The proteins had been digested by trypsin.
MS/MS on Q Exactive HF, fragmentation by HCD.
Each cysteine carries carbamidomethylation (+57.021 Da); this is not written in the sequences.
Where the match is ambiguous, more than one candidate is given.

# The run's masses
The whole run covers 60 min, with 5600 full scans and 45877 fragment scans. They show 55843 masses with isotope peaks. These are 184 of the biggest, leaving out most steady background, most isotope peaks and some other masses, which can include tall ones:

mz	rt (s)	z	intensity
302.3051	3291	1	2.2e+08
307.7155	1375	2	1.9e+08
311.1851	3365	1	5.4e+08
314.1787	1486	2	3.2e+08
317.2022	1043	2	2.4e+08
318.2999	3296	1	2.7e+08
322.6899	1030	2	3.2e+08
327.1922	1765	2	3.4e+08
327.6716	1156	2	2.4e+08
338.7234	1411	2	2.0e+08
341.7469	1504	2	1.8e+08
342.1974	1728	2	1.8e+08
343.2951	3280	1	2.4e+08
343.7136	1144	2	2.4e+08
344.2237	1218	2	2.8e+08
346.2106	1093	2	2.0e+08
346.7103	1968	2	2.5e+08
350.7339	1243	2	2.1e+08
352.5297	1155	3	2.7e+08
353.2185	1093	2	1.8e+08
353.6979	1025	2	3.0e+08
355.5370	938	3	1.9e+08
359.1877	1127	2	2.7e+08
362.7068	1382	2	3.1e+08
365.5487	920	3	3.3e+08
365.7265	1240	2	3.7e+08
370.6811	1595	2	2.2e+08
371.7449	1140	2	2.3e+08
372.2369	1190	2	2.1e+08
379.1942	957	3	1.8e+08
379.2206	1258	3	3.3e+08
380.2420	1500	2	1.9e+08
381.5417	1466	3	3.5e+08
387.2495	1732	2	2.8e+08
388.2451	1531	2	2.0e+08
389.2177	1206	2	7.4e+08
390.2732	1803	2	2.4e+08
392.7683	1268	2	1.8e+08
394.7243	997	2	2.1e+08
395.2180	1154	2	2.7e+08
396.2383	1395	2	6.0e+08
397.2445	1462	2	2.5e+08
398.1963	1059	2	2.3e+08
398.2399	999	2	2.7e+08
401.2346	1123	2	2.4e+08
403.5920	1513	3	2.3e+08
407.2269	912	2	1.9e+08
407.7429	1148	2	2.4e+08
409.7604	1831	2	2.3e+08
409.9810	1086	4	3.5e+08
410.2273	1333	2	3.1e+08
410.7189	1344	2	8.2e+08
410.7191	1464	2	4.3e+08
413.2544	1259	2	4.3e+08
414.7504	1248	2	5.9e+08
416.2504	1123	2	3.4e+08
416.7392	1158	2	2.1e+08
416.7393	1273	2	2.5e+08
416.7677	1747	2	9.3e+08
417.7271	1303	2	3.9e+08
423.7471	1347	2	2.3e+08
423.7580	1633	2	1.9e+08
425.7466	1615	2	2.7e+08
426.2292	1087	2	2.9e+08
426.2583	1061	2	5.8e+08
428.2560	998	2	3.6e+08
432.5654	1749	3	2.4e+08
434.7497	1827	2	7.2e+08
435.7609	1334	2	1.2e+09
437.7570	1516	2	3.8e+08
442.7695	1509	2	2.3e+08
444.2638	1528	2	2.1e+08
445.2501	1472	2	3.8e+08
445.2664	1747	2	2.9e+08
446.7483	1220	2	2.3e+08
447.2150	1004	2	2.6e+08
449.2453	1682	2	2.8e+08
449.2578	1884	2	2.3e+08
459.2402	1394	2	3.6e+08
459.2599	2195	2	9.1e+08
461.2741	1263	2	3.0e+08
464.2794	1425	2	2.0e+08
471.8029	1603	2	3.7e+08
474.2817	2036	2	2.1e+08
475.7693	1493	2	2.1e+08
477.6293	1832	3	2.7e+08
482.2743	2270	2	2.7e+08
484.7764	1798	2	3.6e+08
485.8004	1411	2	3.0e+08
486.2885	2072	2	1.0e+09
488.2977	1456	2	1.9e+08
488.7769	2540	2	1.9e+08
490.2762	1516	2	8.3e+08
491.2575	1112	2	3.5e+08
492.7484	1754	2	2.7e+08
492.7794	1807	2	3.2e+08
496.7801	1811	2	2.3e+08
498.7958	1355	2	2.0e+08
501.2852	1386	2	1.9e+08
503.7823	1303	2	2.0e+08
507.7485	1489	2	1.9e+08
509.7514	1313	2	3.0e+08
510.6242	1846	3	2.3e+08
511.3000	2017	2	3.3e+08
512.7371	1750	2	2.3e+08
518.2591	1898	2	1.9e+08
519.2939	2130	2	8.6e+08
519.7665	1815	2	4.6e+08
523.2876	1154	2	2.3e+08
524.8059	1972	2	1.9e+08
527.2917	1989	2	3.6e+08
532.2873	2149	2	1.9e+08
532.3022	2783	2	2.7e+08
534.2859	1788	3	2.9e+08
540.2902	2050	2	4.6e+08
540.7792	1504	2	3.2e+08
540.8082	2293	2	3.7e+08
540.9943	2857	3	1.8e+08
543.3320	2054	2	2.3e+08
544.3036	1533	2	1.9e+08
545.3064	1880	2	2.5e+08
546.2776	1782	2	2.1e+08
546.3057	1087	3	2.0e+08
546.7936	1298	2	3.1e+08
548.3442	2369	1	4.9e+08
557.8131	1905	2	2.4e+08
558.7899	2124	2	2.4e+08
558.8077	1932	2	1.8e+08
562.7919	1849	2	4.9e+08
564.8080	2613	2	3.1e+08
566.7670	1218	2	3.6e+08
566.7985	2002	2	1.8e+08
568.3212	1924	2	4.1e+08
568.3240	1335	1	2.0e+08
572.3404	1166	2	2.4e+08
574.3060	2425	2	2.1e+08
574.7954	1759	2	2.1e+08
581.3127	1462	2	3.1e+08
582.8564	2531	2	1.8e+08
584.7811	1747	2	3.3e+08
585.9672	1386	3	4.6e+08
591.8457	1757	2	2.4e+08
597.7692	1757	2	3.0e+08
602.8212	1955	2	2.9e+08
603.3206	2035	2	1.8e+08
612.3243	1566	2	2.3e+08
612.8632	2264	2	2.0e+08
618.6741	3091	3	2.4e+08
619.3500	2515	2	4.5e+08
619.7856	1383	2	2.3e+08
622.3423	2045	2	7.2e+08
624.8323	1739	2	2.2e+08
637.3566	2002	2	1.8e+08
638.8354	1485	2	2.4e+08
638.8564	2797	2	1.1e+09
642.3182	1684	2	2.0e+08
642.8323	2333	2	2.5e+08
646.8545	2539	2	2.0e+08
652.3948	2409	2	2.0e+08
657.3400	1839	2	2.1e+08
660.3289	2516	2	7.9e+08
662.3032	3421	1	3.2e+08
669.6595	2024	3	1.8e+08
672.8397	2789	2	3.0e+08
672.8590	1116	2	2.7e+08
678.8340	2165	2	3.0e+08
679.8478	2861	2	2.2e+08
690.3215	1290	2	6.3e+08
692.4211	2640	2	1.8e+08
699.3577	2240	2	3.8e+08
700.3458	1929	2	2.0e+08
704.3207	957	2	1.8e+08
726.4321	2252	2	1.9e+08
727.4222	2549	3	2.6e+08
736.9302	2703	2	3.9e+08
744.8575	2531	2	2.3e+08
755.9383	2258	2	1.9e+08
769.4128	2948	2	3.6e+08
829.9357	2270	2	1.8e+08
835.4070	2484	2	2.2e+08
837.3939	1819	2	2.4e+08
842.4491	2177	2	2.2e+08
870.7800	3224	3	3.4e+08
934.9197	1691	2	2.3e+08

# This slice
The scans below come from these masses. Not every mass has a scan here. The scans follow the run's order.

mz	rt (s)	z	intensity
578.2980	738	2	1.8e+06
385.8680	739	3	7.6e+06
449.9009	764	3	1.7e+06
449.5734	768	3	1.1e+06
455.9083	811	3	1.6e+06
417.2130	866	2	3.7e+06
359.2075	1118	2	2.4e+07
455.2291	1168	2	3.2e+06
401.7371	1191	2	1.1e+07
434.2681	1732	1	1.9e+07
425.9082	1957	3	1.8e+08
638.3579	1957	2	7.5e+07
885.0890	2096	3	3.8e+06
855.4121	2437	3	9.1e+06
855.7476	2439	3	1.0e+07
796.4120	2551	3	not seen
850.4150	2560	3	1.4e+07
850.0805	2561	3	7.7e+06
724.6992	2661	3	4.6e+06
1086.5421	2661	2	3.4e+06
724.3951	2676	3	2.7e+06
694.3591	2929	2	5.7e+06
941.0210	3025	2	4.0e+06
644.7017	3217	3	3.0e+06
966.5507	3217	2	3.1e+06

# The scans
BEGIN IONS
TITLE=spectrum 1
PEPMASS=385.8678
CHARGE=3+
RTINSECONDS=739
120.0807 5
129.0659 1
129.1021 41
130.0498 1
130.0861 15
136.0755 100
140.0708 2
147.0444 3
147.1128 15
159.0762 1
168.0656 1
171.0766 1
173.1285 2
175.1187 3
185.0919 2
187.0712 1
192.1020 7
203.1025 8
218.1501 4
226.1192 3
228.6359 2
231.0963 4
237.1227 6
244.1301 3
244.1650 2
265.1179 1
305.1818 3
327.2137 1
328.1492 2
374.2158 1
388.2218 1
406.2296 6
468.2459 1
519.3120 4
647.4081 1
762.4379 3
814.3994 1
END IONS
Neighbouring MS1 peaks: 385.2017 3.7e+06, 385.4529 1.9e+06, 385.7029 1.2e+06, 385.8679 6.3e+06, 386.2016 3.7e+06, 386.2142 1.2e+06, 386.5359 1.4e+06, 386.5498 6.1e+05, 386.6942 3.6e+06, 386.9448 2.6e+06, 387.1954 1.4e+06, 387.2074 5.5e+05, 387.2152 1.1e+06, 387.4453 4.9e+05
Proposed sequence: YTEDKITSAK - 0.99
Peaks accounted for:
* 129.1021 = y1-18
* 130.0861 = y1-17
* 136.0755 = Imm-Y
* 147.1128 = y1
* 159.0762 = internal-SA
* 203.1025 = internal-TE-28
* 218.1501 = y2
* 231.0963 = internal-TE
* 237.1227 = a2
* 244.1301 = internal-DK
* 265.1179 = b2
* 305.1818 = y3
* 388.2218 = y4-18
* 406.2296 = y4
* 519.3120 = y5
* 647.4081 = y6
* 762.4379 = y7

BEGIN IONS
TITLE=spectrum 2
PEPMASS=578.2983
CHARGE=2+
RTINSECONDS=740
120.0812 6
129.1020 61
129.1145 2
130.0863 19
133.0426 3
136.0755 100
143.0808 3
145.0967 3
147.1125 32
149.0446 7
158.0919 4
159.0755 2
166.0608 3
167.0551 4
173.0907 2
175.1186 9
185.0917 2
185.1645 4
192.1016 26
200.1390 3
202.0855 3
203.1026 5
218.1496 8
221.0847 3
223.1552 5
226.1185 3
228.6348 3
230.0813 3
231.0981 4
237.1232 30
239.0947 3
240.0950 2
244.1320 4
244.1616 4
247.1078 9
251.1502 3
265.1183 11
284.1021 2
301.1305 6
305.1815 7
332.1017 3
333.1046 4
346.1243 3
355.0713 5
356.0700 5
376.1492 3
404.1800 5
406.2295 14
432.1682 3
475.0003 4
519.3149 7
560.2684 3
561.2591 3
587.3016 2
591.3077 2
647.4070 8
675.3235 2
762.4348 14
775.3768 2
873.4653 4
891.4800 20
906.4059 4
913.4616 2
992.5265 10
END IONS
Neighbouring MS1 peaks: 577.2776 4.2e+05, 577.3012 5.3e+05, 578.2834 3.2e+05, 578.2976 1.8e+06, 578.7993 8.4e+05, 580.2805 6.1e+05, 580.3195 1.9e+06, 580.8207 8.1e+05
The same neutral mass as scan 1, in a different charge state and at about the same time. The peaks in common include scan 1's b2, y1, y2, y3, y4, y5, y6 and y7.
Proposed sequence: YTEDKITSAK - 0.99
Peaks accounted for:
* 129.1020 = y1-18
* 130.0863 = y1-17
* 136.0755 = Imm-Y
* 147.1125 = y1
* 159.0755 = internal-SA
* 200.1390 = y2-18
* 203.1026 = internal-TE-28
* 218.1496 = y2
* 231.0981 = internal-TE
* 237.1232 = a2
* 247.1078 = b2-18
* 265.1183 = b2
* 305.1815 = y3
* 346.1243 = internal-TED
* 376.1492 = b3-18
* 406.2295 = y4
* 519.3149 = y5
* 647.4070 = y6
* 762.4348 = y7
* 873.4653 = y8-18
* 891.4800 = y8
* 992.5265 = y9

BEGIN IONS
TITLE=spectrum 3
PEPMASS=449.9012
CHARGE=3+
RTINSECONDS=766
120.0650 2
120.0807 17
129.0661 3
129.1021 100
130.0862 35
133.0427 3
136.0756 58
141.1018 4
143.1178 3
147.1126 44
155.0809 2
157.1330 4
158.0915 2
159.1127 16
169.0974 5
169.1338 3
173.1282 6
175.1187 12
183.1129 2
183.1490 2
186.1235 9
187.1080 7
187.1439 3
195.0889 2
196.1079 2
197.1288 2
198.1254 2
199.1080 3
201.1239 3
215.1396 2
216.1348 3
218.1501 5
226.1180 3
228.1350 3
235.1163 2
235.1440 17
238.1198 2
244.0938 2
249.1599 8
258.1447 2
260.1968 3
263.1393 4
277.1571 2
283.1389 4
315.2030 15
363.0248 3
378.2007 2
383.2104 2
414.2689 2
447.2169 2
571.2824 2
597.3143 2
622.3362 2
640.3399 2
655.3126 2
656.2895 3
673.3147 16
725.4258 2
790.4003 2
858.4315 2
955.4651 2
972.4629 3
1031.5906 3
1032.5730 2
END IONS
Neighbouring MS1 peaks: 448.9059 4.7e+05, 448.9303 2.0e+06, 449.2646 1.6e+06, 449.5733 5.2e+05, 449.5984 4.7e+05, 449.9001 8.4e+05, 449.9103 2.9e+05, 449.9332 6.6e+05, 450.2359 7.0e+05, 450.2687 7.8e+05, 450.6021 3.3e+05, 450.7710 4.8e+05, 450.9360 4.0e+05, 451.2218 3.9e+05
Proposed sequence: KN(+0.98)EGKDFNVPAK - 0.85
Peaks accounted for:
* 120.0807 = Imm-F
* 129.1021 = y1-18
* 130.0862 = y1-17
* 147.1126 = y1
* 201.1239 = y2-17
* 216.1348 = a2
* 218.1501 = y2
* 226.1180 = b2-18
* 315.2030 = y3
* 414.2689 = y4
* 656.2895 = b6-17
* 673.3147 = b6
* 790.4003 = y7

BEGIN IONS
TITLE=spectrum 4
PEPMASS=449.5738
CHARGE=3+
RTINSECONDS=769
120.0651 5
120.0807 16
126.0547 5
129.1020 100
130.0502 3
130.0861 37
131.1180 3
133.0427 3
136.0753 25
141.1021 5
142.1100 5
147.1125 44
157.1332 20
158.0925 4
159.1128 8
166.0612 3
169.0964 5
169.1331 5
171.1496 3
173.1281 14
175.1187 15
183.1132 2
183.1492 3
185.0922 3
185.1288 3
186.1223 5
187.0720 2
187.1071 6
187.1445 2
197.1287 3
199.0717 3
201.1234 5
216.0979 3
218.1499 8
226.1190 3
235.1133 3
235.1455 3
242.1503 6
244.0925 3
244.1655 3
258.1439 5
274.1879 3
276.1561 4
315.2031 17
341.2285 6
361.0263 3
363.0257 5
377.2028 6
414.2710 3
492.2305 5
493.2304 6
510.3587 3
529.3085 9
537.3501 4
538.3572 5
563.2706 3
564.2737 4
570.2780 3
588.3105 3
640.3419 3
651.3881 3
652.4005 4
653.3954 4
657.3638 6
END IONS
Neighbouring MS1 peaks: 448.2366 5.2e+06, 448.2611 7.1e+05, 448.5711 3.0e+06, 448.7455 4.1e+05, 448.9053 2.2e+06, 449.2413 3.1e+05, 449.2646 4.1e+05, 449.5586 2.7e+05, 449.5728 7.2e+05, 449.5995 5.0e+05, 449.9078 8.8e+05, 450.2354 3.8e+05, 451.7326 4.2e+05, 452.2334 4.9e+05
Compared with scan 3, the neutral mass is about 0.98 Da lighter. Recurring here: scan 3's y1, y2, y3 and y4.
Proposed sequence: KNEGKDFNVPAK - 0.70
Peaks accounted for:
* 120.0807 = Imm-F
* 129.1020 = y1-18
* 130.0861 = y1-17
* 147.1125 = y1
* 201.1234 = y2-17
* 218.1499 = y2
* 226.1190 = b2-17
* 315.2031 = y3
* 414.2710 = y4

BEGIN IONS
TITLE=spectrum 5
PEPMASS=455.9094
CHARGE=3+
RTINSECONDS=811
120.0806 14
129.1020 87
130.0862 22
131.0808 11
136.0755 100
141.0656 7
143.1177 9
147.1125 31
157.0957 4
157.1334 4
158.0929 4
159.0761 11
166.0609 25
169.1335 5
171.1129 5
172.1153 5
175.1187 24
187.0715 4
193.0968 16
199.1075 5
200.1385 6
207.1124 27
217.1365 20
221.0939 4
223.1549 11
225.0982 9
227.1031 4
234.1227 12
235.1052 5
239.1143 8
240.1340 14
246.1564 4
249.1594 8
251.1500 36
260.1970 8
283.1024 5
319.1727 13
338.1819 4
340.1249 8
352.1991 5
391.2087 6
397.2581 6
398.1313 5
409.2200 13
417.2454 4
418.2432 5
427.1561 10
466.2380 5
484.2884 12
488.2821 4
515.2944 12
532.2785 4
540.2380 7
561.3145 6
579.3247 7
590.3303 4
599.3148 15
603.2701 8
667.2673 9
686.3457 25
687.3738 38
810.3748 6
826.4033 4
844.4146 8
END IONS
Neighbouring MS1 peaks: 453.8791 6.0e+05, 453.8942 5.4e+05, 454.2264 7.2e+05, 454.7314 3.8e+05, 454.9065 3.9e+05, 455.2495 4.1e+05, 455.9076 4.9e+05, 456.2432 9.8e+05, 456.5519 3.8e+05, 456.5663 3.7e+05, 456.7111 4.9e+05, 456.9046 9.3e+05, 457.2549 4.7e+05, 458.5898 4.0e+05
Proposed sequence: IHTGIGTSDSHIK - 0.99
Peaks accounted for:
* 129.1020 = y1-18
* 130.0862 = y1-17
* 147.1125 = y1
* 223.1549 = a2
* 251.1500 = b2
* 260.1970 = y2
* 338.1819 = internal-SHI
* 340.1249 = internal-DSH
* 352.1991 = b3
* 391.2087 = b4-18
* 397.2581 = y3
* 409.2200 = b4
* 427.1561 = internal-SDSH
* 484.2884 = y4
* 561.3145 = b6-18
* 579.3247 = b6
* 599.3148 = y5
* 686.3457 = y6
* 826.4033 = y8-18
* 844.4146 = y8

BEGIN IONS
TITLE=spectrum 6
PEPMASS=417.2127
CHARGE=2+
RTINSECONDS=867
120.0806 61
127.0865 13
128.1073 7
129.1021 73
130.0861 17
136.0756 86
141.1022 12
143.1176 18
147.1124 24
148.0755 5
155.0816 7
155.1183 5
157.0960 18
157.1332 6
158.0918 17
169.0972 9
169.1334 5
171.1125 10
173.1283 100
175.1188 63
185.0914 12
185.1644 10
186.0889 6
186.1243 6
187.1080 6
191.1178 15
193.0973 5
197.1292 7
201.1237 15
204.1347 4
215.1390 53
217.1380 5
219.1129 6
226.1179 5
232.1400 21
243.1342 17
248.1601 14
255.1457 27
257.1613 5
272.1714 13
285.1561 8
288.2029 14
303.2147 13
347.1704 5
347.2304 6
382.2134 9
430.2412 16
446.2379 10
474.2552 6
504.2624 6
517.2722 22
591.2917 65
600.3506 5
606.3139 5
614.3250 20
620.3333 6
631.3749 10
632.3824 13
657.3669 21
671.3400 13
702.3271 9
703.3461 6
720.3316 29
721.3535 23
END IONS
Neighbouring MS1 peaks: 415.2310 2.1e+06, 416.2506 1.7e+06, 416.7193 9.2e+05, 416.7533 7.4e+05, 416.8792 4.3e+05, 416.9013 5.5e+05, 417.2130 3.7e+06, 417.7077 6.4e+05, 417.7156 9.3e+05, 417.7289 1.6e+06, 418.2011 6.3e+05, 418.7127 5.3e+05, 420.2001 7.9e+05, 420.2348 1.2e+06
Proposed sequence: IESTMPR - 0.98
Peaks accounted for:
* 158.0918 = y1-17
* 175.1188 = y1
* 215.1390 = a2
* 243.1342 = b2
* 255.1457 = y2-17
* 272.1714 = y2
* 504.2624 = y4
* 591.2917 = y5
* 702.3271 = y6-18
* 720.3316 = y6

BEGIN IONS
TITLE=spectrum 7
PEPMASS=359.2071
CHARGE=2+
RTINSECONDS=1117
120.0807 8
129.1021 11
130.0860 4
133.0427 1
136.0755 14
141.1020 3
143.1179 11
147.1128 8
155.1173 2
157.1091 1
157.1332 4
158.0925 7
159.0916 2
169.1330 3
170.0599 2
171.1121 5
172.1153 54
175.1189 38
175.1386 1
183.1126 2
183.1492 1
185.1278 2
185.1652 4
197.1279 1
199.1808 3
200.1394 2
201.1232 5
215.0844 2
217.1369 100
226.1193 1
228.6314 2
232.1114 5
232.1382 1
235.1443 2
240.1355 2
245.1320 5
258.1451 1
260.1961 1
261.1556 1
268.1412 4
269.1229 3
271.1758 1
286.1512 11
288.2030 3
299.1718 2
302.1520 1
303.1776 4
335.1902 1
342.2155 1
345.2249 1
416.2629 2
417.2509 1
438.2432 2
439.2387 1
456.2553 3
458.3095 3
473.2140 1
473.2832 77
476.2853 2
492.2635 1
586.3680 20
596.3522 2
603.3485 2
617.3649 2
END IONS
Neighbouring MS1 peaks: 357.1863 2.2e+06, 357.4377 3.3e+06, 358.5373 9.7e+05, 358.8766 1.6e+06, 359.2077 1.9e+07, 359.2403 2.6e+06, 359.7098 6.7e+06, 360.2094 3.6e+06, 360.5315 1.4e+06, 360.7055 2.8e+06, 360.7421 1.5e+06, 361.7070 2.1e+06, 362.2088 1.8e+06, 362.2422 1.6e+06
Proposed sequence: MLGLAGR - 0.99
Peaks accounted for:
* 143.1179 = internal-LG-28
* 157.1091 = y1-18
* 157.1332 = internal-LA-28
* 158.0925 = y1-17
* 171.1121 = internal-LG
* 175.1189 = y1
* 185.1278 = internal-LA
* 217.1369 = a2
* 228.6314 = y5-17^2
* 232.1382 = y2
* 245.1320 = b2
* 286.1512 = y3-17
* 299.1718 = internal-GLAG
* 302.1520 = b3
* 303.1776 = y3
* 416.2629 = y4
* 456.2553 = y5-17
* 473.2832 = y5
* 586.3680 = y6

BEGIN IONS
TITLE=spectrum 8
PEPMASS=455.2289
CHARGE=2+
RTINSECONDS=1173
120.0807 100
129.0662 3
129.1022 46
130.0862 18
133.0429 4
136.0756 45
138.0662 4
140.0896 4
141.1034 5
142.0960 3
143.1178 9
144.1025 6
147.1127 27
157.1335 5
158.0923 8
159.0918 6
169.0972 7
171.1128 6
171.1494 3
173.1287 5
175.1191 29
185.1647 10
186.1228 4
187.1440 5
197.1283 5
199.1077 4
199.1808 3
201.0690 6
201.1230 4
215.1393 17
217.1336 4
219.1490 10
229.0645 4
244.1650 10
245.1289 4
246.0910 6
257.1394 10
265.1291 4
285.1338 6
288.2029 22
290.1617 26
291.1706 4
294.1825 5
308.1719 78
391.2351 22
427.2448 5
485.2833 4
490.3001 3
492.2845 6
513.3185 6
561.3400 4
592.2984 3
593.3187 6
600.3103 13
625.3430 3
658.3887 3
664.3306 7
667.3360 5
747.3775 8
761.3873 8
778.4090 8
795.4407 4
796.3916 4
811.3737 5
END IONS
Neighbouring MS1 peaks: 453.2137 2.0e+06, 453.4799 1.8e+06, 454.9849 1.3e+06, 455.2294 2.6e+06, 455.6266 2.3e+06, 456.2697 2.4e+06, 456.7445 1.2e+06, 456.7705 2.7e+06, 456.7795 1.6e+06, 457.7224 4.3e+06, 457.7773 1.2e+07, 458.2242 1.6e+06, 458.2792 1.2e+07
Proposed sequence: MNATTPFK - 0.98
Peaks accounted for:
* 120.0807 = Imm-F
* 129.1022 = y1-18
* 130.0862 = y1-17
* 147.1127 = y1
* 229.0645 = b2-17
* 246.0910 = b2
* 294.1825 = y2
* 391.2351 = y3
* 492.2845 = y4
* 761.3873 = y7-17
* 778.4090 = y7

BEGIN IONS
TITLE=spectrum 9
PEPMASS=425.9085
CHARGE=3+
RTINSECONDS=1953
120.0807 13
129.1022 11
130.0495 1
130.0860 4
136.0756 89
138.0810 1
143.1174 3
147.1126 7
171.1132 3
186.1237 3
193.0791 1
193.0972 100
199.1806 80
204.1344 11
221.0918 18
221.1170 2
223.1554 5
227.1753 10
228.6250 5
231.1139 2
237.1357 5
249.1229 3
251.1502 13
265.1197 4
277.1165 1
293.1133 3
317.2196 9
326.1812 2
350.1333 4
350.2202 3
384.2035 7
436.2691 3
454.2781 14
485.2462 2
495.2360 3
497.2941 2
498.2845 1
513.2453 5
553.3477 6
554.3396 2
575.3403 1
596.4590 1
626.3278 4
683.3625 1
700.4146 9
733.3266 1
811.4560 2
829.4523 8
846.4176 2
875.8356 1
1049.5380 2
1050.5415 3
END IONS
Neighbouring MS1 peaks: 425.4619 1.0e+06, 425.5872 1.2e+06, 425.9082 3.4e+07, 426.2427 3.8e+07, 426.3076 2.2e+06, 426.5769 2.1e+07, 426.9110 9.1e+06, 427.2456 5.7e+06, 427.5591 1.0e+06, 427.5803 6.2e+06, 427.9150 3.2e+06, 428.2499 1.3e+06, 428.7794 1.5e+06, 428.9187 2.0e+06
Proposed sequence: IIGYEFVHLGK - 0.99
Peaks accounted for:
* 120.0807 = Imm-F
* 129.1022 = y1-18
* 130.0860 = y1-17
* 136.0756 = Imm-Y
* 143.1174 = internal-IG-28
* 147.1126 = y1
* 171.1132 = internal-IG
* 186.1237 = y2-18
* 193.0972 = internal-GY-28
* 199.1806 = a2
* 204.1344 = y2
* 221.0918 = internal-GY
* 223.1554 = internal-HL-28
* 227.1753 = b2
* 237.1357 = internal-VH
* 249.1229 = internal-EF-28
* 251.1502 = internal-HL
* 265.1197 = internal-YE-28
* 277.1165 = internal-EF
* 293.1133 = internal-YE
* 317.2196 = y3
* 350.1333 = internal-GYE
* 350.2202 = internal-VHL
* 384.2035 = internal-FVH
* 436.2691 = y4-18
* 454.2781 = y4
* 513.2453 = internal-EFVH
* 553.3477 = y5
* 700.4146 = y6
* 811.4560 = y7-18
* 829.4523 = y7
* 1049.5380 = y9
* 1050.5415 = y9 iso1

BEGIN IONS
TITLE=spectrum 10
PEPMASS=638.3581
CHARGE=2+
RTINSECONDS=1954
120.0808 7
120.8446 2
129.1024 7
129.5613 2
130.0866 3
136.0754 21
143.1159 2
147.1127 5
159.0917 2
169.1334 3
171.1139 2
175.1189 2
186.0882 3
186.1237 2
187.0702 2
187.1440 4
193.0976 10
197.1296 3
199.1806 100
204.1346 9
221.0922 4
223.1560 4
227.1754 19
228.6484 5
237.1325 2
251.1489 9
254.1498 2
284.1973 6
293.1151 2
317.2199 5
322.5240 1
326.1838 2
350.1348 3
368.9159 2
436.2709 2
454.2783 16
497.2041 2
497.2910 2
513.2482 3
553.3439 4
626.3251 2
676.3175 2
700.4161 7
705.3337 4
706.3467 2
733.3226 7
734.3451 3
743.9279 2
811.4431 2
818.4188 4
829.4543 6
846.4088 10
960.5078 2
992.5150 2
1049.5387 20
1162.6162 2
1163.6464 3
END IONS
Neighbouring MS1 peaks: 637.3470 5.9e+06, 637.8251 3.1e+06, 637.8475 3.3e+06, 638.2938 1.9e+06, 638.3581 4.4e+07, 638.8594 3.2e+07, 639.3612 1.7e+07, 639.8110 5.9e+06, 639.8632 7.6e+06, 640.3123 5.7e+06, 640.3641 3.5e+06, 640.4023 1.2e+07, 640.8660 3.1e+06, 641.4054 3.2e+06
Same neutral mass as scan 9, at another charge and at about the same time. Recurring here: that scan's y1, y2, y3, y4, y5, y6, y7 and y9.
Proposed sequence: IIGYEFVHLGK - 0.99
Peaks accounted for:
* 120.0808 = Imm-F
* 129.1024 = y1-18
* 130.0866 = y1-17
* 136.0754 = Imm-Y
* 147.1127 = y1
* 171.1139 = internal-IG
* 186.1237 = y2-18
* 193.0976 = internal-GY-28
* 199.1806 = a2
* 204.1346 = y2
* 221.0922 = internal-GY
* 223.1560 = internal-HL-28
* 227.1754 = b2
* 237.1325 = internal-VH
* 251.1489 = internal-HL
* 284.1973 = b3
* 293.1151 = internal-YE
* 317.2199 = y3
* 350.1348 = internal-GYE
* 454.2783 = y4
* 497.2041 = internal-GYEF
* 513.2482 = internal-EFVH
* 553.3439 = y5
* 700.4161 = y6
* 811.4431 = y7-18
* 829.4543 = y7
* 992.5150 = y8
* 1049.5387 = y9
* 1162.6162 = y10

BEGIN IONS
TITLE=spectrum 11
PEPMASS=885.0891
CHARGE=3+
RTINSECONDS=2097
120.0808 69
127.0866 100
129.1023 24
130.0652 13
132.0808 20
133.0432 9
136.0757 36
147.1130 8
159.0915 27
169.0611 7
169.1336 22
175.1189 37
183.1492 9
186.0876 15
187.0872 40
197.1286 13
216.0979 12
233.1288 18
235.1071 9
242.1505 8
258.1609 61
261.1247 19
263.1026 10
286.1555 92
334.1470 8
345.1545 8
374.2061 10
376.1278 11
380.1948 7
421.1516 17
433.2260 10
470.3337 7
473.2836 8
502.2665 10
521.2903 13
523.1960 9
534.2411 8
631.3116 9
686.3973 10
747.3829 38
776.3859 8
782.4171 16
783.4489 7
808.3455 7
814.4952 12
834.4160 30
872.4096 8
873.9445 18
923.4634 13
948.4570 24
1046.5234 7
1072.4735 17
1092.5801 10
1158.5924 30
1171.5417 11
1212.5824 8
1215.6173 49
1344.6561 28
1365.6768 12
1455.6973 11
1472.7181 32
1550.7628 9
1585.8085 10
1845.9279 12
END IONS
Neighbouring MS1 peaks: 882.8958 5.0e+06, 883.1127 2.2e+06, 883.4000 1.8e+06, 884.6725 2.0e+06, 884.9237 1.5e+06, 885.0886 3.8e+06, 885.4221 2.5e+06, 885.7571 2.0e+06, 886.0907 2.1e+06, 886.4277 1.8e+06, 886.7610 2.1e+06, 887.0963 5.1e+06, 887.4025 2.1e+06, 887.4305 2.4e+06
Proposed sequence: VWFSQCPYIQEGPLNSPESMKR - 0.99
Peaks accounted for:
* 120.0808 = Imm-F
* 133.0432 = Imm-C(cam)
* 136.0757 = Imm-Y
* 159.0915 = Imm-W
* 175.1189 = y1
* 216.0979 = internal-SQ
* 233.1288 = internal-PY-28
* 235.1071 = internal-FS
* 242.1505 = internal-IQ
* 258.1609 = a2
* 261.1247 = internal-PY
* 286.1555 = b2
* 374.2061 = internal-PYI
* 376.1278 = internal-SQC
* 421.1516 = internal-CPY
* 433.2260 = b3
* 502.2665 = internal-PYIQ
* 521.2903 = y4
* 523.1960 = internal-FSQC
* 534.2411 = internal-CPYI
* 631.3116 = internal-PYIQE
* 747.3829 = y6
* 808.3455 = b6
* 834.4160 = y7
* 923.4634 = y16^2
* 948.4570 = y8
* 1158.5924 = y10
* 1215.6173 = y11
* 1344.6561 = y12
* 1455.6973 = y13-17
* 1472.7181 = y13
* 1585.8085 = y14
* 1845.9279 = y16

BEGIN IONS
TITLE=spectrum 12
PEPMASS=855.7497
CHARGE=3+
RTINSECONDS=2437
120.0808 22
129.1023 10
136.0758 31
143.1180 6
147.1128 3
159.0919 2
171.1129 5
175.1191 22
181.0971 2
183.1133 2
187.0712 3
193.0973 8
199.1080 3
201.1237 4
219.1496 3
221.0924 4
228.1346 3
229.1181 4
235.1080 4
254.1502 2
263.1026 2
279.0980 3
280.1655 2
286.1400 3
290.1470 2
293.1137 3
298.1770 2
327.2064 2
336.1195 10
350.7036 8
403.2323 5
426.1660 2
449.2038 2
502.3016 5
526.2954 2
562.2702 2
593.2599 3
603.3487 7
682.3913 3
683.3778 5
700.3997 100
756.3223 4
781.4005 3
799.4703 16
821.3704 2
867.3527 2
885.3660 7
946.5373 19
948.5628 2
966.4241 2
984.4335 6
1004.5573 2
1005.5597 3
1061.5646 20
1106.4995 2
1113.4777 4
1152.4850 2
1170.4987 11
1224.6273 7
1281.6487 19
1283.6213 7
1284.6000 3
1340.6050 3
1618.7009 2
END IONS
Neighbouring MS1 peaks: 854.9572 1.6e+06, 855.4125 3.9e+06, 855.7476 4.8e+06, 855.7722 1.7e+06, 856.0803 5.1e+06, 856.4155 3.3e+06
Proposed sequence: TDKTM(+15.99)YEVEGIGYDFVPTVLDR with an M+1 precursor - 0.99
Peaks accounted for:
* 120.0808 = Imm-F
* 136.0758 = Imm-Y
* 143.1180 = internal-GI-28
* 171.1129 = internal-GI
* 175.1191 = y1
* 181.0971 = internal-PT-18
* 183.1133 = internal-TV-18
* 187.0712 = internal-EG
* 193.0973 = internal-GY-28
* 199.1080 = internal-PT
* 201.1237 = internal-TV
* 221.0924 = internal-GY
* 228.1346 = internal-GIG
* 229.1181 = internal-EV
* 235.1080 = internal-DF-28
* 263.1026 = internal-DF
* 279.0980 = internal-YD
* 280.1655 = internal-VPT-18
* 286.1400 = internal-VEG
* 290.1470 = y2
* 293.1137 = internal-YE
* 298.1770 = internal-VPT
* 336.1195 = internal-GYD
* 350.7036 = y6^2
* 403.2323 = y3
* 426.1660 = internal-YDF
* 449.2038 = internal-IGYD
* 502.3016 = y4
* 593.2599 = b5
* 603.3487 = y5
* 682.3913 = y6-18
* 683.3778 = y6-17
* 700.3997 = y6
* 756.3223 = b6
* 799.4703 = y7
* 821.3704 = b7-64
* 867.3527 = b7-18
* 885.3660 = b7
* 946.5373 = y8
* 966.4241 = b8-18
* 984.4335 = b8
* 1061.5646 = y9
* 1106.4995 = b10-64
* 1113.4777 = b9
* 1152.4850 = b10-18
* 1170.4987 = b10
* 1224.6273 = y10
* 1281.6487 = y11
* 1340.6050 = b12
* 1618.7009 = b14

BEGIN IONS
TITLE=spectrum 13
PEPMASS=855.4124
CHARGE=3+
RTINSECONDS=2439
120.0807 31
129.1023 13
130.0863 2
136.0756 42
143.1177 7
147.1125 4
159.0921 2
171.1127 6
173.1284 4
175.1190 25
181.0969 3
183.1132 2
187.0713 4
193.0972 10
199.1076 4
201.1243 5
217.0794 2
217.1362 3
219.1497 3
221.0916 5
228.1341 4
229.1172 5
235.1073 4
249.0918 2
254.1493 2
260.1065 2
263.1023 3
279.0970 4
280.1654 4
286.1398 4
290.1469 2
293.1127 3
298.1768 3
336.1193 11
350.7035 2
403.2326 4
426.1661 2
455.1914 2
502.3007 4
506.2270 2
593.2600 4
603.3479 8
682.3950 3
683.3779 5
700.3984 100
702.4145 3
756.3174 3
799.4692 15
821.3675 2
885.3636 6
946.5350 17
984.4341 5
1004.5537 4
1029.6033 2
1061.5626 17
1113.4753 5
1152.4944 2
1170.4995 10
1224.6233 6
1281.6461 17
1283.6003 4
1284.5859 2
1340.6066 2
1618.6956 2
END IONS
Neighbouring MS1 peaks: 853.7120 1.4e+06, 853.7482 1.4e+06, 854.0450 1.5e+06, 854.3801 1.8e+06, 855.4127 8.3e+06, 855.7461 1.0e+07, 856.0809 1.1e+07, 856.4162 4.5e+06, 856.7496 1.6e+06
Proposed sequence: TDKTM(+15.99)YEVEGIGYDFVPTVLDR - 0.99
Peaks accounted for:
* 120.0807 = Imm-F
* 136.0756 = Imm-Y
* 143.1177 = internal-GI-28
* 171.1127 = internal-GI
* 173.1284 = internal-TV-28
* 175.1190 = y1
* 181.0969 = internal-PT-18
* 183.1132 = internal-TV-18
* 187.0713 = internal-EG
* 193.0972 = internal-GY-28
* 199.1076 = internal-PT
* 201.1243 = internal-TV
* 217.0794 = b2
* 221.0916 = internal-GY
* 228.1341 = internal-GIG
* 229.1172 = internal-EV
* 235.1073 = internal-DF-28
* 249.0918 = internal-TM(+15.99)
* 263.1023 = internal-DF
* 279.0970 = internal-YD
* 280.1654 = internal-VPT-18
* 286.1398 = internal-VEG
* 290.1469 = y2
* 293.1127 = internal-YE
* 298.1768 = internal-VPT
* 336.1193 = internal-GYD
* 350.7035 = y6^2
* 403.2326 = y3
* 426.1661 = internal-YDF
* 502.3007 = y4
* 593.2600 = b5
* 603.3479 = y5
* 682.3950 = y6-18
* 683.3779 = y6-17
* 700.3984 = y6
* 756.3174 = b6
* 799.4692 = y7
* 821.3675 = b7-64
* 885.3636 = b7
* 946.5350 = y8
* 984.4341 = b8
* 1061.5626 = y9
* 1113.4753 = b9
* 1152.4944 = b10-18
* 1170.4995 = b10
* 1224.6233 = y10
* 1281.6461 = y11
* 1340.6066 = b12
* 1618.6956 = b14

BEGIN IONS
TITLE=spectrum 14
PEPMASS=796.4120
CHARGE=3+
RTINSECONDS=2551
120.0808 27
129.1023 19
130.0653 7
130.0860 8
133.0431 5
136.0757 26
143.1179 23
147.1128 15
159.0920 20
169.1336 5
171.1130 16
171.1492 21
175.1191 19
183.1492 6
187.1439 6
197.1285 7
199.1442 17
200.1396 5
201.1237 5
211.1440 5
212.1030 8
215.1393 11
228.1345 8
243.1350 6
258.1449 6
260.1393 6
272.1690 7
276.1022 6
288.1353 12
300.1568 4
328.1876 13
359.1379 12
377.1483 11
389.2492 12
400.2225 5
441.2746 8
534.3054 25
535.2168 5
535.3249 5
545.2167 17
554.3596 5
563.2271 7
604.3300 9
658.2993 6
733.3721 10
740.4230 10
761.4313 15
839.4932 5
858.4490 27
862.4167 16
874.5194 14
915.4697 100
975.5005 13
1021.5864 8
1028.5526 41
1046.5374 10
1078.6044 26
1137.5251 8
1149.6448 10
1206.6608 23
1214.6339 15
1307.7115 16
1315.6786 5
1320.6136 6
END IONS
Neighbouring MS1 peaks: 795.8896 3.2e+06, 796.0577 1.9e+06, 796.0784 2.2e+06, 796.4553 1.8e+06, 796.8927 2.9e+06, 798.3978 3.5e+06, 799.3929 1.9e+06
Proposed sequence: VVELLADVVQNCALEESQIEK with an M+1 precursor - 0.99
Peaks accounted for:
* 129.1023 = y1-18
* 130.0860 = y1-17
* 133.0431 = Imm-C(cam)
* 147.1128 = y1
* 171.1492 = a2
* 199.1442 = b2
* 258.1449 = y2-18
* 300.1568 = internal-LAD
* 328.1876 = b3
* 441.2746 = b4
* 554.3596 = b5
* 604.3300 = y5
* 733.3721 = y6
* 740.4230 = b7
* 839.4932 = b8
* 862.4167 = y7
* 975.5005 = y8
* 1046.5374 = y9
* 1320.6136 = y11

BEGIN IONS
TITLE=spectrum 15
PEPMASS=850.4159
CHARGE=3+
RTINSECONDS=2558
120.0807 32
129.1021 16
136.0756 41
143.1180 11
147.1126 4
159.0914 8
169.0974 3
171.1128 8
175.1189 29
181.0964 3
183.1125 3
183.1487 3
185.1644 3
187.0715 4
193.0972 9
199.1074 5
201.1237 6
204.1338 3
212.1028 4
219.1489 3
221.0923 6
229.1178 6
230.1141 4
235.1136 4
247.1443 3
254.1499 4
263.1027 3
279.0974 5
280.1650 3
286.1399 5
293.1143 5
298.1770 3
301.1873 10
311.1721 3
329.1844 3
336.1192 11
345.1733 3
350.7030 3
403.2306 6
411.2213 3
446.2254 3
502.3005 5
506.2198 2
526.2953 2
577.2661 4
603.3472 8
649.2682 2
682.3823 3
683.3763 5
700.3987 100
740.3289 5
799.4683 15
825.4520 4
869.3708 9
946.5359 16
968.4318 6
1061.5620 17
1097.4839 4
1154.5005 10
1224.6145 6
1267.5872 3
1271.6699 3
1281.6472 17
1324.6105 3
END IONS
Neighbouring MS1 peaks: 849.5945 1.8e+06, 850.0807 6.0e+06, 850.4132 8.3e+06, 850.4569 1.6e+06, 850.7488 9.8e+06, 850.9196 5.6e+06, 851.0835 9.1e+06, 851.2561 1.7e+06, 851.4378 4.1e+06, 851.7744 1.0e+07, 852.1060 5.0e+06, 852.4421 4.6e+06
Proposed sequence: TDKTMYEVEGIGYDFVPTVLDR with an M+1 precursor - 0.99
Peaks accounted for:
* 120.0807 = Imm-F
* 136.0756 = Imm-Y
* 143.1180 = internal-GI-28
* 171.1128 = internal-GI
* 175.1189 = y1
* 181.0964 = internal-PT-18
* 183.1125 = internal-TV-18
* 187.0715 = internal-EG
* 193.0972 = internal-GY-28
* 199.1074 = internal-PT
* 201.1237 = internal-TV
* 219.1489 = internal-FV-28
* 221.0923 = internal-GY
* 229.1178 = internal-EV
* 247.1443 = internal-FV
* 263.1027 = internal-DF
* 279.0974 = internal-YD
* 280.1650 = internal-VPT-18
* 286.1399 = internal-VEG
* 293.1143 = internal-YE
* 298.1770 = internal-VPT
* 336.1192 = internal-GYD
* 345.1733 = b3
* 350.7030 = y6^2
* 403.2306 = y3
* 446.2254 = b4
* 502.3005 = y4
* 577.2661 = b5
* 603.3472 = y5
* 682.3823 = y6-18
* 683.3763 = y6-17
* 700.3987 = y6
* 740.3289 = b6
* 799.4683 = y7
* 869.3708 = b7
* 946.5359 = y8
* 968.4318 = b8
* 1061.5620 = y9
* 1097.4839 = b9
* 1154.5005 = b10
* 1267.5872 = b11
* 1281.6472 = y11
* 1324.6105 = b12

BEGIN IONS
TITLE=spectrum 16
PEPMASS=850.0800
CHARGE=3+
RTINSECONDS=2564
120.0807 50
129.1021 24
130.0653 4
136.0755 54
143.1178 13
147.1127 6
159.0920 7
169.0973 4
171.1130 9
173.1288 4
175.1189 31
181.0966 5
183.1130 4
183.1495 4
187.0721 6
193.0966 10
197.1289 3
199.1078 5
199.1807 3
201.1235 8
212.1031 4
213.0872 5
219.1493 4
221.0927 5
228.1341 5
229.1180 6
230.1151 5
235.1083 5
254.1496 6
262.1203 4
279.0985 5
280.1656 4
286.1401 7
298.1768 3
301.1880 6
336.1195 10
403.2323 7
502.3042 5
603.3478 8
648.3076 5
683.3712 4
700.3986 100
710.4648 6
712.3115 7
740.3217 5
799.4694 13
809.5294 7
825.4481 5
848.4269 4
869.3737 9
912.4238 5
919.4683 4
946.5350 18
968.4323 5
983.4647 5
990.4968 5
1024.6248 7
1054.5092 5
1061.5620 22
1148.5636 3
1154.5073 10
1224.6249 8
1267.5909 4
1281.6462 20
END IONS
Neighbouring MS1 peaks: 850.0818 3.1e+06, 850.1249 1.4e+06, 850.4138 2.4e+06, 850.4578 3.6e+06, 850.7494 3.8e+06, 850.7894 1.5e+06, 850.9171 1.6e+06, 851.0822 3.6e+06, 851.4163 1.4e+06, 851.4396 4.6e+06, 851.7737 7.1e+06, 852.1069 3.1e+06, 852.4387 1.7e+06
Relative to scan 13, the neutral mass is about 16.00 Da lighter. The peaks in common include that scan's y4, y5, y6, y7, y8, y9, y10 and y11. Moved by the same mass: that scan's b6 to 740.3217, b7 to 869.3737, b8 to 968.4323, b10 to 1154.5073.
Proposed sequence: TDKTMYEVEGIGYDFVPTVLDR - 0.99
Peaks accounted for:
* 120.0807 = Imm-F
* 136.0755 = Imm-Y
* 143.1178 = internal-GI-28
* 171.1130 = internal-GI
* 173.1288 = internal-TV-28
* 175.1189 = y1
* 181.0966 = internal-PT-18
* 183.1130 = internal-TV-18
* 187.0721 = internal-EG
* 193.0966 = internal-GY-28
* 197.1289 = internal-VP
* 199.1078 = internal-PT
* 201.1235 = internal-TV
* 221.0927 = internal-GY
* 228.1341 = internal-GIG
* 229.1180 = internal-EV
* 279.0985 = internal-YD
* 280.1656 = internal-VPT-18
* 286.1401 = internal-VEG
* 298.1768 = internal-VPT
* 336.1195 = internal-GYD
* 403.2323 = y3
* 502.3042 = y4
* 603.3478 = y5
* 683.3712 = y6-17
* 700.3986 = y6
* 740.3217 = b6
* 799.4694 = y7
* 869.3737 = b7
* 946.5350 = y8
* 968.4323 = b8
* 1061.5620 = y9
* 1154.5073 = b10
* 1224.6249 = y10
* 1267.5909 = b11
* 1281.6462 = y11

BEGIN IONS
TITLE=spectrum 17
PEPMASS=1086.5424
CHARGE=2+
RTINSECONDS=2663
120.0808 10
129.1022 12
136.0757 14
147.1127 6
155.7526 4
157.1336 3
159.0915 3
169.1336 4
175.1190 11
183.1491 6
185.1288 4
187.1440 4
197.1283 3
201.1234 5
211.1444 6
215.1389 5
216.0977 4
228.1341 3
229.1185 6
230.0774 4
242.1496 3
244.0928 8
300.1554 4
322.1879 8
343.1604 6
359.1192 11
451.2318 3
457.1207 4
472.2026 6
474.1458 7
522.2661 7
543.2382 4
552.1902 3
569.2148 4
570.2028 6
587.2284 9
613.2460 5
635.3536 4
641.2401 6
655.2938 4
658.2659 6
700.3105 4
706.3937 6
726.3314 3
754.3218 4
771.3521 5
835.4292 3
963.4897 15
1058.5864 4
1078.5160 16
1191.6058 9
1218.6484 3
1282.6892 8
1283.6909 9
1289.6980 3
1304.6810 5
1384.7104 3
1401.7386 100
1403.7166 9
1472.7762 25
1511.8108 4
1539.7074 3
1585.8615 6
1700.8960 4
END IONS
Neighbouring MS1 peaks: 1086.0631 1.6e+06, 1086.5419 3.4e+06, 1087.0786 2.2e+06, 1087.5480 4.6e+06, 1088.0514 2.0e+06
Proposed sequence: LENDDLAPLIDQEALAEFR - 0.99
Peaks accounted for:
* 120.0808 = Imm-F
* 157.1336 = internal-LA-28
* 175.1190 = y1
* 183.1491 = internal-PL-28
* 185.1288 = internal-LA
* 201.1234 = internal-DL-28
* 211.1444 = internal-PL
* 215.1389 = a2
* 216.0977 = internal-EN-28
* 229.1185 = internal-DL
* 230.0774 = internal-ND
* 244.0928 = internal-EN
* 300.1554 = internal-DLA
* 322.1879 = y2
* 359.1192 = internal-END
* 451.2318 = y3
* 472.2026 = b4
* 474.1458 = internal-ENDD
* 522.2661 = y4
* 569.2148 = b5-18
* 570.2028 = b5-17
* 587.2284 = b5
* 635.3536 = y5
* 700.3105 = b6
* 706.3937 = y6
* 754.3218 = b7-17
* 771.3521 = b7
* 835.4292 = y7
* 963.4897 = y8
* 1078.5160 = y9
* 1191.6058 = y10
* 1304.6810 = y11
* 1384.7104 = y12-17
* 1401.7386 = y12
* 1472.7762 = y13
* 1585.8615 = y14
* 1700.8960 = y15

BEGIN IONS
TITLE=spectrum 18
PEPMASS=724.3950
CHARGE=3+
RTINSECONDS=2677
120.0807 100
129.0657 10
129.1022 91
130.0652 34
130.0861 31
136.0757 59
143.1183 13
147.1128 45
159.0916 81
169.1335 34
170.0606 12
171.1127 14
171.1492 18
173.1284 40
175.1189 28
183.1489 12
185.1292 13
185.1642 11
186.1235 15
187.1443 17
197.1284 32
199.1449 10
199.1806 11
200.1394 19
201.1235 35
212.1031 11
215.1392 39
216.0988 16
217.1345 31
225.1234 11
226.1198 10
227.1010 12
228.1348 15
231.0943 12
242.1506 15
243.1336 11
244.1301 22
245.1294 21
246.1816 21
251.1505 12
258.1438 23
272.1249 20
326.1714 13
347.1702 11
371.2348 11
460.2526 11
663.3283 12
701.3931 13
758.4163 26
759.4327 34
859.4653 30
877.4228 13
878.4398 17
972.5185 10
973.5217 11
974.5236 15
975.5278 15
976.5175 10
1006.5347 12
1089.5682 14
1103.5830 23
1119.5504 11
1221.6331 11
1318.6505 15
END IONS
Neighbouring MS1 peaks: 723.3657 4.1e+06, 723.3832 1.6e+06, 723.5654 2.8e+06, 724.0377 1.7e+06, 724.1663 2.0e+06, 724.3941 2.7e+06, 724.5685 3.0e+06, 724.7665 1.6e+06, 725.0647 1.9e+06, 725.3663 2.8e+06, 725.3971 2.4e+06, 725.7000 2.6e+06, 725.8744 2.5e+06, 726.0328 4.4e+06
Proposed sequence: TVGIIAIDPTSPFTGGAILGDR - 0.99
Peaks accounted for:
* 120.0807 = Imm-F
* 173.1284 = a2
* 175.1189 = y1
* 201.1235 = b2
* 216.0988 = internal-TGG
* 242.1506 = internal-GAI
* 258.1438 = b3
* 326.1714 = internal-IDP
* 347.1702 = y3
* 371.2348 = b4
* 460.2526 = y4
* 701.3931 = y7
* 758.4163 = y8
* 859.4653 = y9
* 1006.5347 = y10
* 1103.5830 = y11

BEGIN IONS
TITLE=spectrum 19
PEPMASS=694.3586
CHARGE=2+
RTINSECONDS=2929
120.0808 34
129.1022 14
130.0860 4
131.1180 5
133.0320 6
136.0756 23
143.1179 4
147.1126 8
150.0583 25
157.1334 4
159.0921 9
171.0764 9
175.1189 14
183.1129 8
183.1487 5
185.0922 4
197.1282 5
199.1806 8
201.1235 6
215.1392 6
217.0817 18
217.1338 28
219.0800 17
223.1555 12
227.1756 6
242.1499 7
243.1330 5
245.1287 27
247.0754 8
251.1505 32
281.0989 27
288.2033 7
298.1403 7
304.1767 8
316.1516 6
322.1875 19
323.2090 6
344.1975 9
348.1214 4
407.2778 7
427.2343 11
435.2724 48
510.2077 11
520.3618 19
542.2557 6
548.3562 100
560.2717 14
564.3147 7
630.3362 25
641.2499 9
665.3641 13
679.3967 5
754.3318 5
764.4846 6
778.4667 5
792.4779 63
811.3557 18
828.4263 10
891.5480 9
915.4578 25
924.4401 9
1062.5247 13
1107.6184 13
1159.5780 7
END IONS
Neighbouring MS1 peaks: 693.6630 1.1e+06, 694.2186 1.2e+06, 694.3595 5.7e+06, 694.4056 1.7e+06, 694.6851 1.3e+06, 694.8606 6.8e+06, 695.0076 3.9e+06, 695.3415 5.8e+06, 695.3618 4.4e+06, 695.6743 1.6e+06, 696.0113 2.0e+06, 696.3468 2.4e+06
Proposed sequence: HLALLPFVTDMM - 0.99
Peaks accounted for:
* 120.0808 = Imm-F
* 150.0583 = y1
* 183.1129 = internal-VT-18
* 199.1806 = internal-LL-28
* 201.1235 = internal-VT
* 217.0817 = internal-TD
* 217.1338 = internal-PF-28
* 219.0800 = internal-DM-28
* 223.1555 = a2
* 227.1756 = internal-LL
* 245.1287 = internal-PF
* 247.0754 = internal-DM
* 251.1505 = b2
* 281.0989 = y2
* 298.1403 = internal-VTD-18
* 304.1767 = b3-18
* 316.1516 = internal-VTD
* 322.1875 = b3
* 323.2090 = b6^2
* 344.1975 = internal-PFV
* 348.1214 = internal-TDM
* 407.2778 = a4
* 435.2724 = b4
* 520.3618 = a5
* 548.3562 = b5
* 560.2717 = internal-PFVTD
* 764.4846 = a7
* 792.4779 = b7
* 891.5480 = b8
* 1107.6184 = b10

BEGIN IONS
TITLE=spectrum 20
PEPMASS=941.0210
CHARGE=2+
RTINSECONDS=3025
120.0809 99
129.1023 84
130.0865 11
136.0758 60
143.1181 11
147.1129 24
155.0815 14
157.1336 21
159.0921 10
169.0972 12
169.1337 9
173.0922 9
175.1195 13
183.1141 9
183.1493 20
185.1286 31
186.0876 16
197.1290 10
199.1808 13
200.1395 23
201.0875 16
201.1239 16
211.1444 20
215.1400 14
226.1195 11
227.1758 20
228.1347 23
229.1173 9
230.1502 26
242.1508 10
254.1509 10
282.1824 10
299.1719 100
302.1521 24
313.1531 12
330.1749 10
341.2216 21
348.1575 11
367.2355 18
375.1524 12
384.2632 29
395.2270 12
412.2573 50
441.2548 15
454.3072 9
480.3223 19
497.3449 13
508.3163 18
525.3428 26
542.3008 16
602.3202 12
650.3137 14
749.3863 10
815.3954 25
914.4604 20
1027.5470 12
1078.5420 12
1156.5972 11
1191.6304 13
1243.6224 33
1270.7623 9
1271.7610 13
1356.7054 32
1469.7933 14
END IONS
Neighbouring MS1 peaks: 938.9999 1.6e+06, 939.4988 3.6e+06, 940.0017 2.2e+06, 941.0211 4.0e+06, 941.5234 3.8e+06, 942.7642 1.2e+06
Proposed sequence: LANLLLSEIVGSETKFF - 0.99
Peaks accounted for:
* 120.0809 = Imm-F
* 157.1336 = a2
* 183.1141 = internal-LS-18
* 185.1286 = b2
* 186.0876 = internal-AN
* 199.1808 = internal-LL-28
* 200.1395 = internal-NL-28
* 201.1239 = internal-LS
* 227.1758 = internal-LL
* 228.1347 = internal-NL
* 230.1502 = internal-TK
* 299.1719 = b3
* 313.1531 = y2
* 341.2216 = internal-NLL
* 375.1524 = internal-GSET
* 384.2632 = a4
* 395.2270 = b4-17
* 412.2573 = b4
* 441.2548 = y3
* 497.3449 = a5
* 508.3163 = b5-17
* 525.3428 = b5
* 542.3008 = y4
* 815.3954 = y7
* 914.4604 = y8
* 1027.5470 = y9
* 1156.5972 = y10
* 1243.6224 = y11
* 1356.7054 = y12
* 1469.7933 = y13

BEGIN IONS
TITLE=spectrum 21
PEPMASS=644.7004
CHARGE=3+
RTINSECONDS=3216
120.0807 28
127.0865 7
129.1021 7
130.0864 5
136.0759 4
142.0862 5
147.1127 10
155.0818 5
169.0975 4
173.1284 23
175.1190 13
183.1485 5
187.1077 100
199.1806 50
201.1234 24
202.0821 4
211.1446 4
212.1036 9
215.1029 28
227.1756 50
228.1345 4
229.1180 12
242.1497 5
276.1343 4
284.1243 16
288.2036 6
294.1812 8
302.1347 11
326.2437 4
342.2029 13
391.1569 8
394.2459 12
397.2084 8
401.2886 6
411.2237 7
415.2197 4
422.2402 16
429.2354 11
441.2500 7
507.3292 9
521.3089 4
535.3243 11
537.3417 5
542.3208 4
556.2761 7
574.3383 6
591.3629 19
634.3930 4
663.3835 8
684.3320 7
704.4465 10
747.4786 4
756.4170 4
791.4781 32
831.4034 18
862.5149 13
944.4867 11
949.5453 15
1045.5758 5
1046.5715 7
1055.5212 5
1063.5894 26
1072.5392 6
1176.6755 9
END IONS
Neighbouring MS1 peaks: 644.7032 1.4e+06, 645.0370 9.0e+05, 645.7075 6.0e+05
Proposed sequence: LIVPGGPLLQIFQDFFK - 0.90
Peaks accounted for:
* 120.0807 = Imm-F
* 129.1021 = y1-18
* 130.0864 = y1-17
* 147.1127 = y1
* 199.1806 = a2
* 212.1036 = internal-PGG
* 227.1756 = b2
* 294.1812 = y2
* 326.2437 = b3
* 422.2402 = internal-PGGPL
* 441.2500 = y3
* 535.3243 = internal-PGGPLL
* 537.3417 = b6
* 556.2761 = y4
* 634.3930 = b7
* 684.3320 = y5
* 747.4786 = b8
* 831.4034 = y6
* 944.4867 = y7
* 1055.5212 = y8-17
* 1072.5392 = y8
Probable second peptide in the scan: DVSLLDLLNSASIWLLR [z=3] - y1 175.1190, b2 215.1029, y2 288.2036, b3 302.1347, y3 401.2886, b4 415.2197, b7 756.4170

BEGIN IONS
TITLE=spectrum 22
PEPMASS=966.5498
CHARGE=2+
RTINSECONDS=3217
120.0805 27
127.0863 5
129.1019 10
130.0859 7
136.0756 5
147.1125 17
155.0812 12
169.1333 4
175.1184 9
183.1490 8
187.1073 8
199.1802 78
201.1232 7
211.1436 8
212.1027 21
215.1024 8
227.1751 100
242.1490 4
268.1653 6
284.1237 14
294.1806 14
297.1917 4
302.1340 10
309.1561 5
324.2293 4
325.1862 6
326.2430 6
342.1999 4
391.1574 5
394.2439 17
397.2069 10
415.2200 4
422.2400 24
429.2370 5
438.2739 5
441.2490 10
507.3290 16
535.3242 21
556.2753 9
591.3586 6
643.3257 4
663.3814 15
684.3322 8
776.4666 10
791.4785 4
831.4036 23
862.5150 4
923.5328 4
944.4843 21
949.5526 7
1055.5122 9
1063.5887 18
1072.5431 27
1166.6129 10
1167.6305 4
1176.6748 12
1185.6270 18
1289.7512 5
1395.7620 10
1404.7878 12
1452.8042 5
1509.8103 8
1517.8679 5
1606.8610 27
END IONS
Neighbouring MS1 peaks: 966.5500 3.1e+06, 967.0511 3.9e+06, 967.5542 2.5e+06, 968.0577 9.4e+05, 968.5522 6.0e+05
The same neutral mass as scan 21, at another charge and at about the same time. The peaks in common include that scan's y1, y2, y3, y4, y5, y6, y7 and y8.
Proposed sequence: LIVPGGPLLQIFQDFFK - 0.99
Peaks accounted for:
* 120.0805 = Imm-F
* 127.0863 = internal-PG-28
* 129.1019 = y1-18
* 130.0859 = y1-17
* 147.1125 = y1
* 155.0812 = internal-PG
* 183.1490 = internal-PL-28
* 199.1802 = a2
* 211.1436 = internal-PL
* 212.1027 = internal-PGG
* 227.1751 = b2
* 242.1490 = internal-LQ
* 268.1653 = internal-GPL
* 294.1806 = y2
* 309.1561 = internal-PGGP
* 324.2293 = internal-PLL
* 325.1862 = internal-GGPL
* 326.2430 = b3
* 391.1574 = internal-FQD
* 422.2400 = internal-PGGPL
* 441.2490 = y3
* 535.3242 = internal-PGGPLL
* 556.2753 = y4
* 684.3322 = y5
* 831.4036 = y6
* 944.4843 = y7
* 1055.5122 = y8-17
* 1072.5431 = y8
* 1185.6270 = y9
* 1395.7620 = y11
* 1509.8103 = y13
* 1606.8610 = y14

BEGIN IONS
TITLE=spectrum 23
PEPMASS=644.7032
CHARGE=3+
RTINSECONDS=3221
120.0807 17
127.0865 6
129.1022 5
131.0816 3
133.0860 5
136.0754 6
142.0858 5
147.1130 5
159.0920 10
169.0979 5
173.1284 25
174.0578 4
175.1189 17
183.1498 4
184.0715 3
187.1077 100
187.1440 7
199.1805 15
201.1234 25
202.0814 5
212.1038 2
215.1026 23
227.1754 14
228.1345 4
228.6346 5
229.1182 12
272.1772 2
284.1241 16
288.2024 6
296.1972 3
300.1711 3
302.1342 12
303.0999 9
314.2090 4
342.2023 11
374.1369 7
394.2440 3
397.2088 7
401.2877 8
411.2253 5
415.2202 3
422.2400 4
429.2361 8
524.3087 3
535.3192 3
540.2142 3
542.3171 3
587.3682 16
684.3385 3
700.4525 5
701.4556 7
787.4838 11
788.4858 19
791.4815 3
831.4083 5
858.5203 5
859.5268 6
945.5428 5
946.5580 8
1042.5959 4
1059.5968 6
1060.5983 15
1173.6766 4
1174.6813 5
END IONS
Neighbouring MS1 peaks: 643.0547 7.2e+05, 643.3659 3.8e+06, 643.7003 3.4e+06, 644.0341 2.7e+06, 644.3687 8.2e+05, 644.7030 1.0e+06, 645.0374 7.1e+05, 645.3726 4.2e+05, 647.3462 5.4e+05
The same neutral mass as scan 22, in a different charge state and at about the same time. Recurring here: that scan's b2, y1, y5 and y6.
Proposed sequence: LIVPGGPLLQIFQDFFK - 0.75
Peaks accounted for:
* 120.0807 = Imm-F
* 129.1022 = y1-18
* 147.1130 = y1
* 199.1805 = a2
* 227.1754 = b2
* 684.3385 = y5
* 831.4083 = y6
Probable second peptide in the scan: DVSLLDLLNSASIWLLR [z=3] - y1 175.1189, b2 215.1026, y2 288.2024, b3 302.1342, y3 401.2877, b4 415.2202, y4 587.3682, y5 700.4525, y6 787.4838, y7 858.5203, y9 1059.5968

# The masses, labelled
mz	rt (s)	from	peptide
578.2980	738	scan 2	YTEDKITSAK
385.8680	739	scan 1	YTEDKITSAK
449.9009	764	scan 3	KN(+0.98)EGKDFNVPAK
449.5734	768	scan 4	KNEGKDFNVPAK (uncertain)
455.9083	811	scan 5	IHTGIGTSDSHIK
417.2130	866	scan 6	IESTMPR
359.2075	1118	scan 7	MLGLAGR
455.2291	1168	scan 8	MNATTPFK
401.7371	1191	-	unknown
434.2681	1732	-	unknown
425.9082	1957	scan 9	IIGYEFVHLGK
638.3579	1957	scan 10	IIGYEFVHLGK
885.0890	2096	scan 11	VWFSQCPYIQEGPLNSPESMKR
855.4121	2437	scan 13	TDKTM(+15.99)YEVEGIGYDFVPTVLDR
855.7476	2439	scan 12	TDKTM(+15.99)YEVEGIGYDFVPTVLDR with an M+1 precursor
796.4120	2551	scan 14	VVELLADVVQNCALEESQIEK with an M+1 precursor
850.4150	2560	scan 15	TDKTMYEVEGIGYDFVPTVLDR with an M+1 precursor
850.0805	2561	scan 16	TDKTMYEVEGIGYDFVPTVLDR
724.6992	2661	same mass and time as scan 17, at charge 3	LENDDLAPLIDQEALAEFR
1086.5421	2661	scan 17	LENDDLAPLIDQEALAEFR
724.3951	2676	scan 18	TVGIIAIDPTSPFTGGAILGDR
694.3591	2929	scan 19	HLALLPFVTDMM
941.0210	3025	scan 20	LANLLLSEIVGSETKFF
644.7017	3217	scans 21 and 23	LIVPGGPLLQIFQDFFK
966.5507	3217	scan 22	LIVPGGPLLQIFQDFFK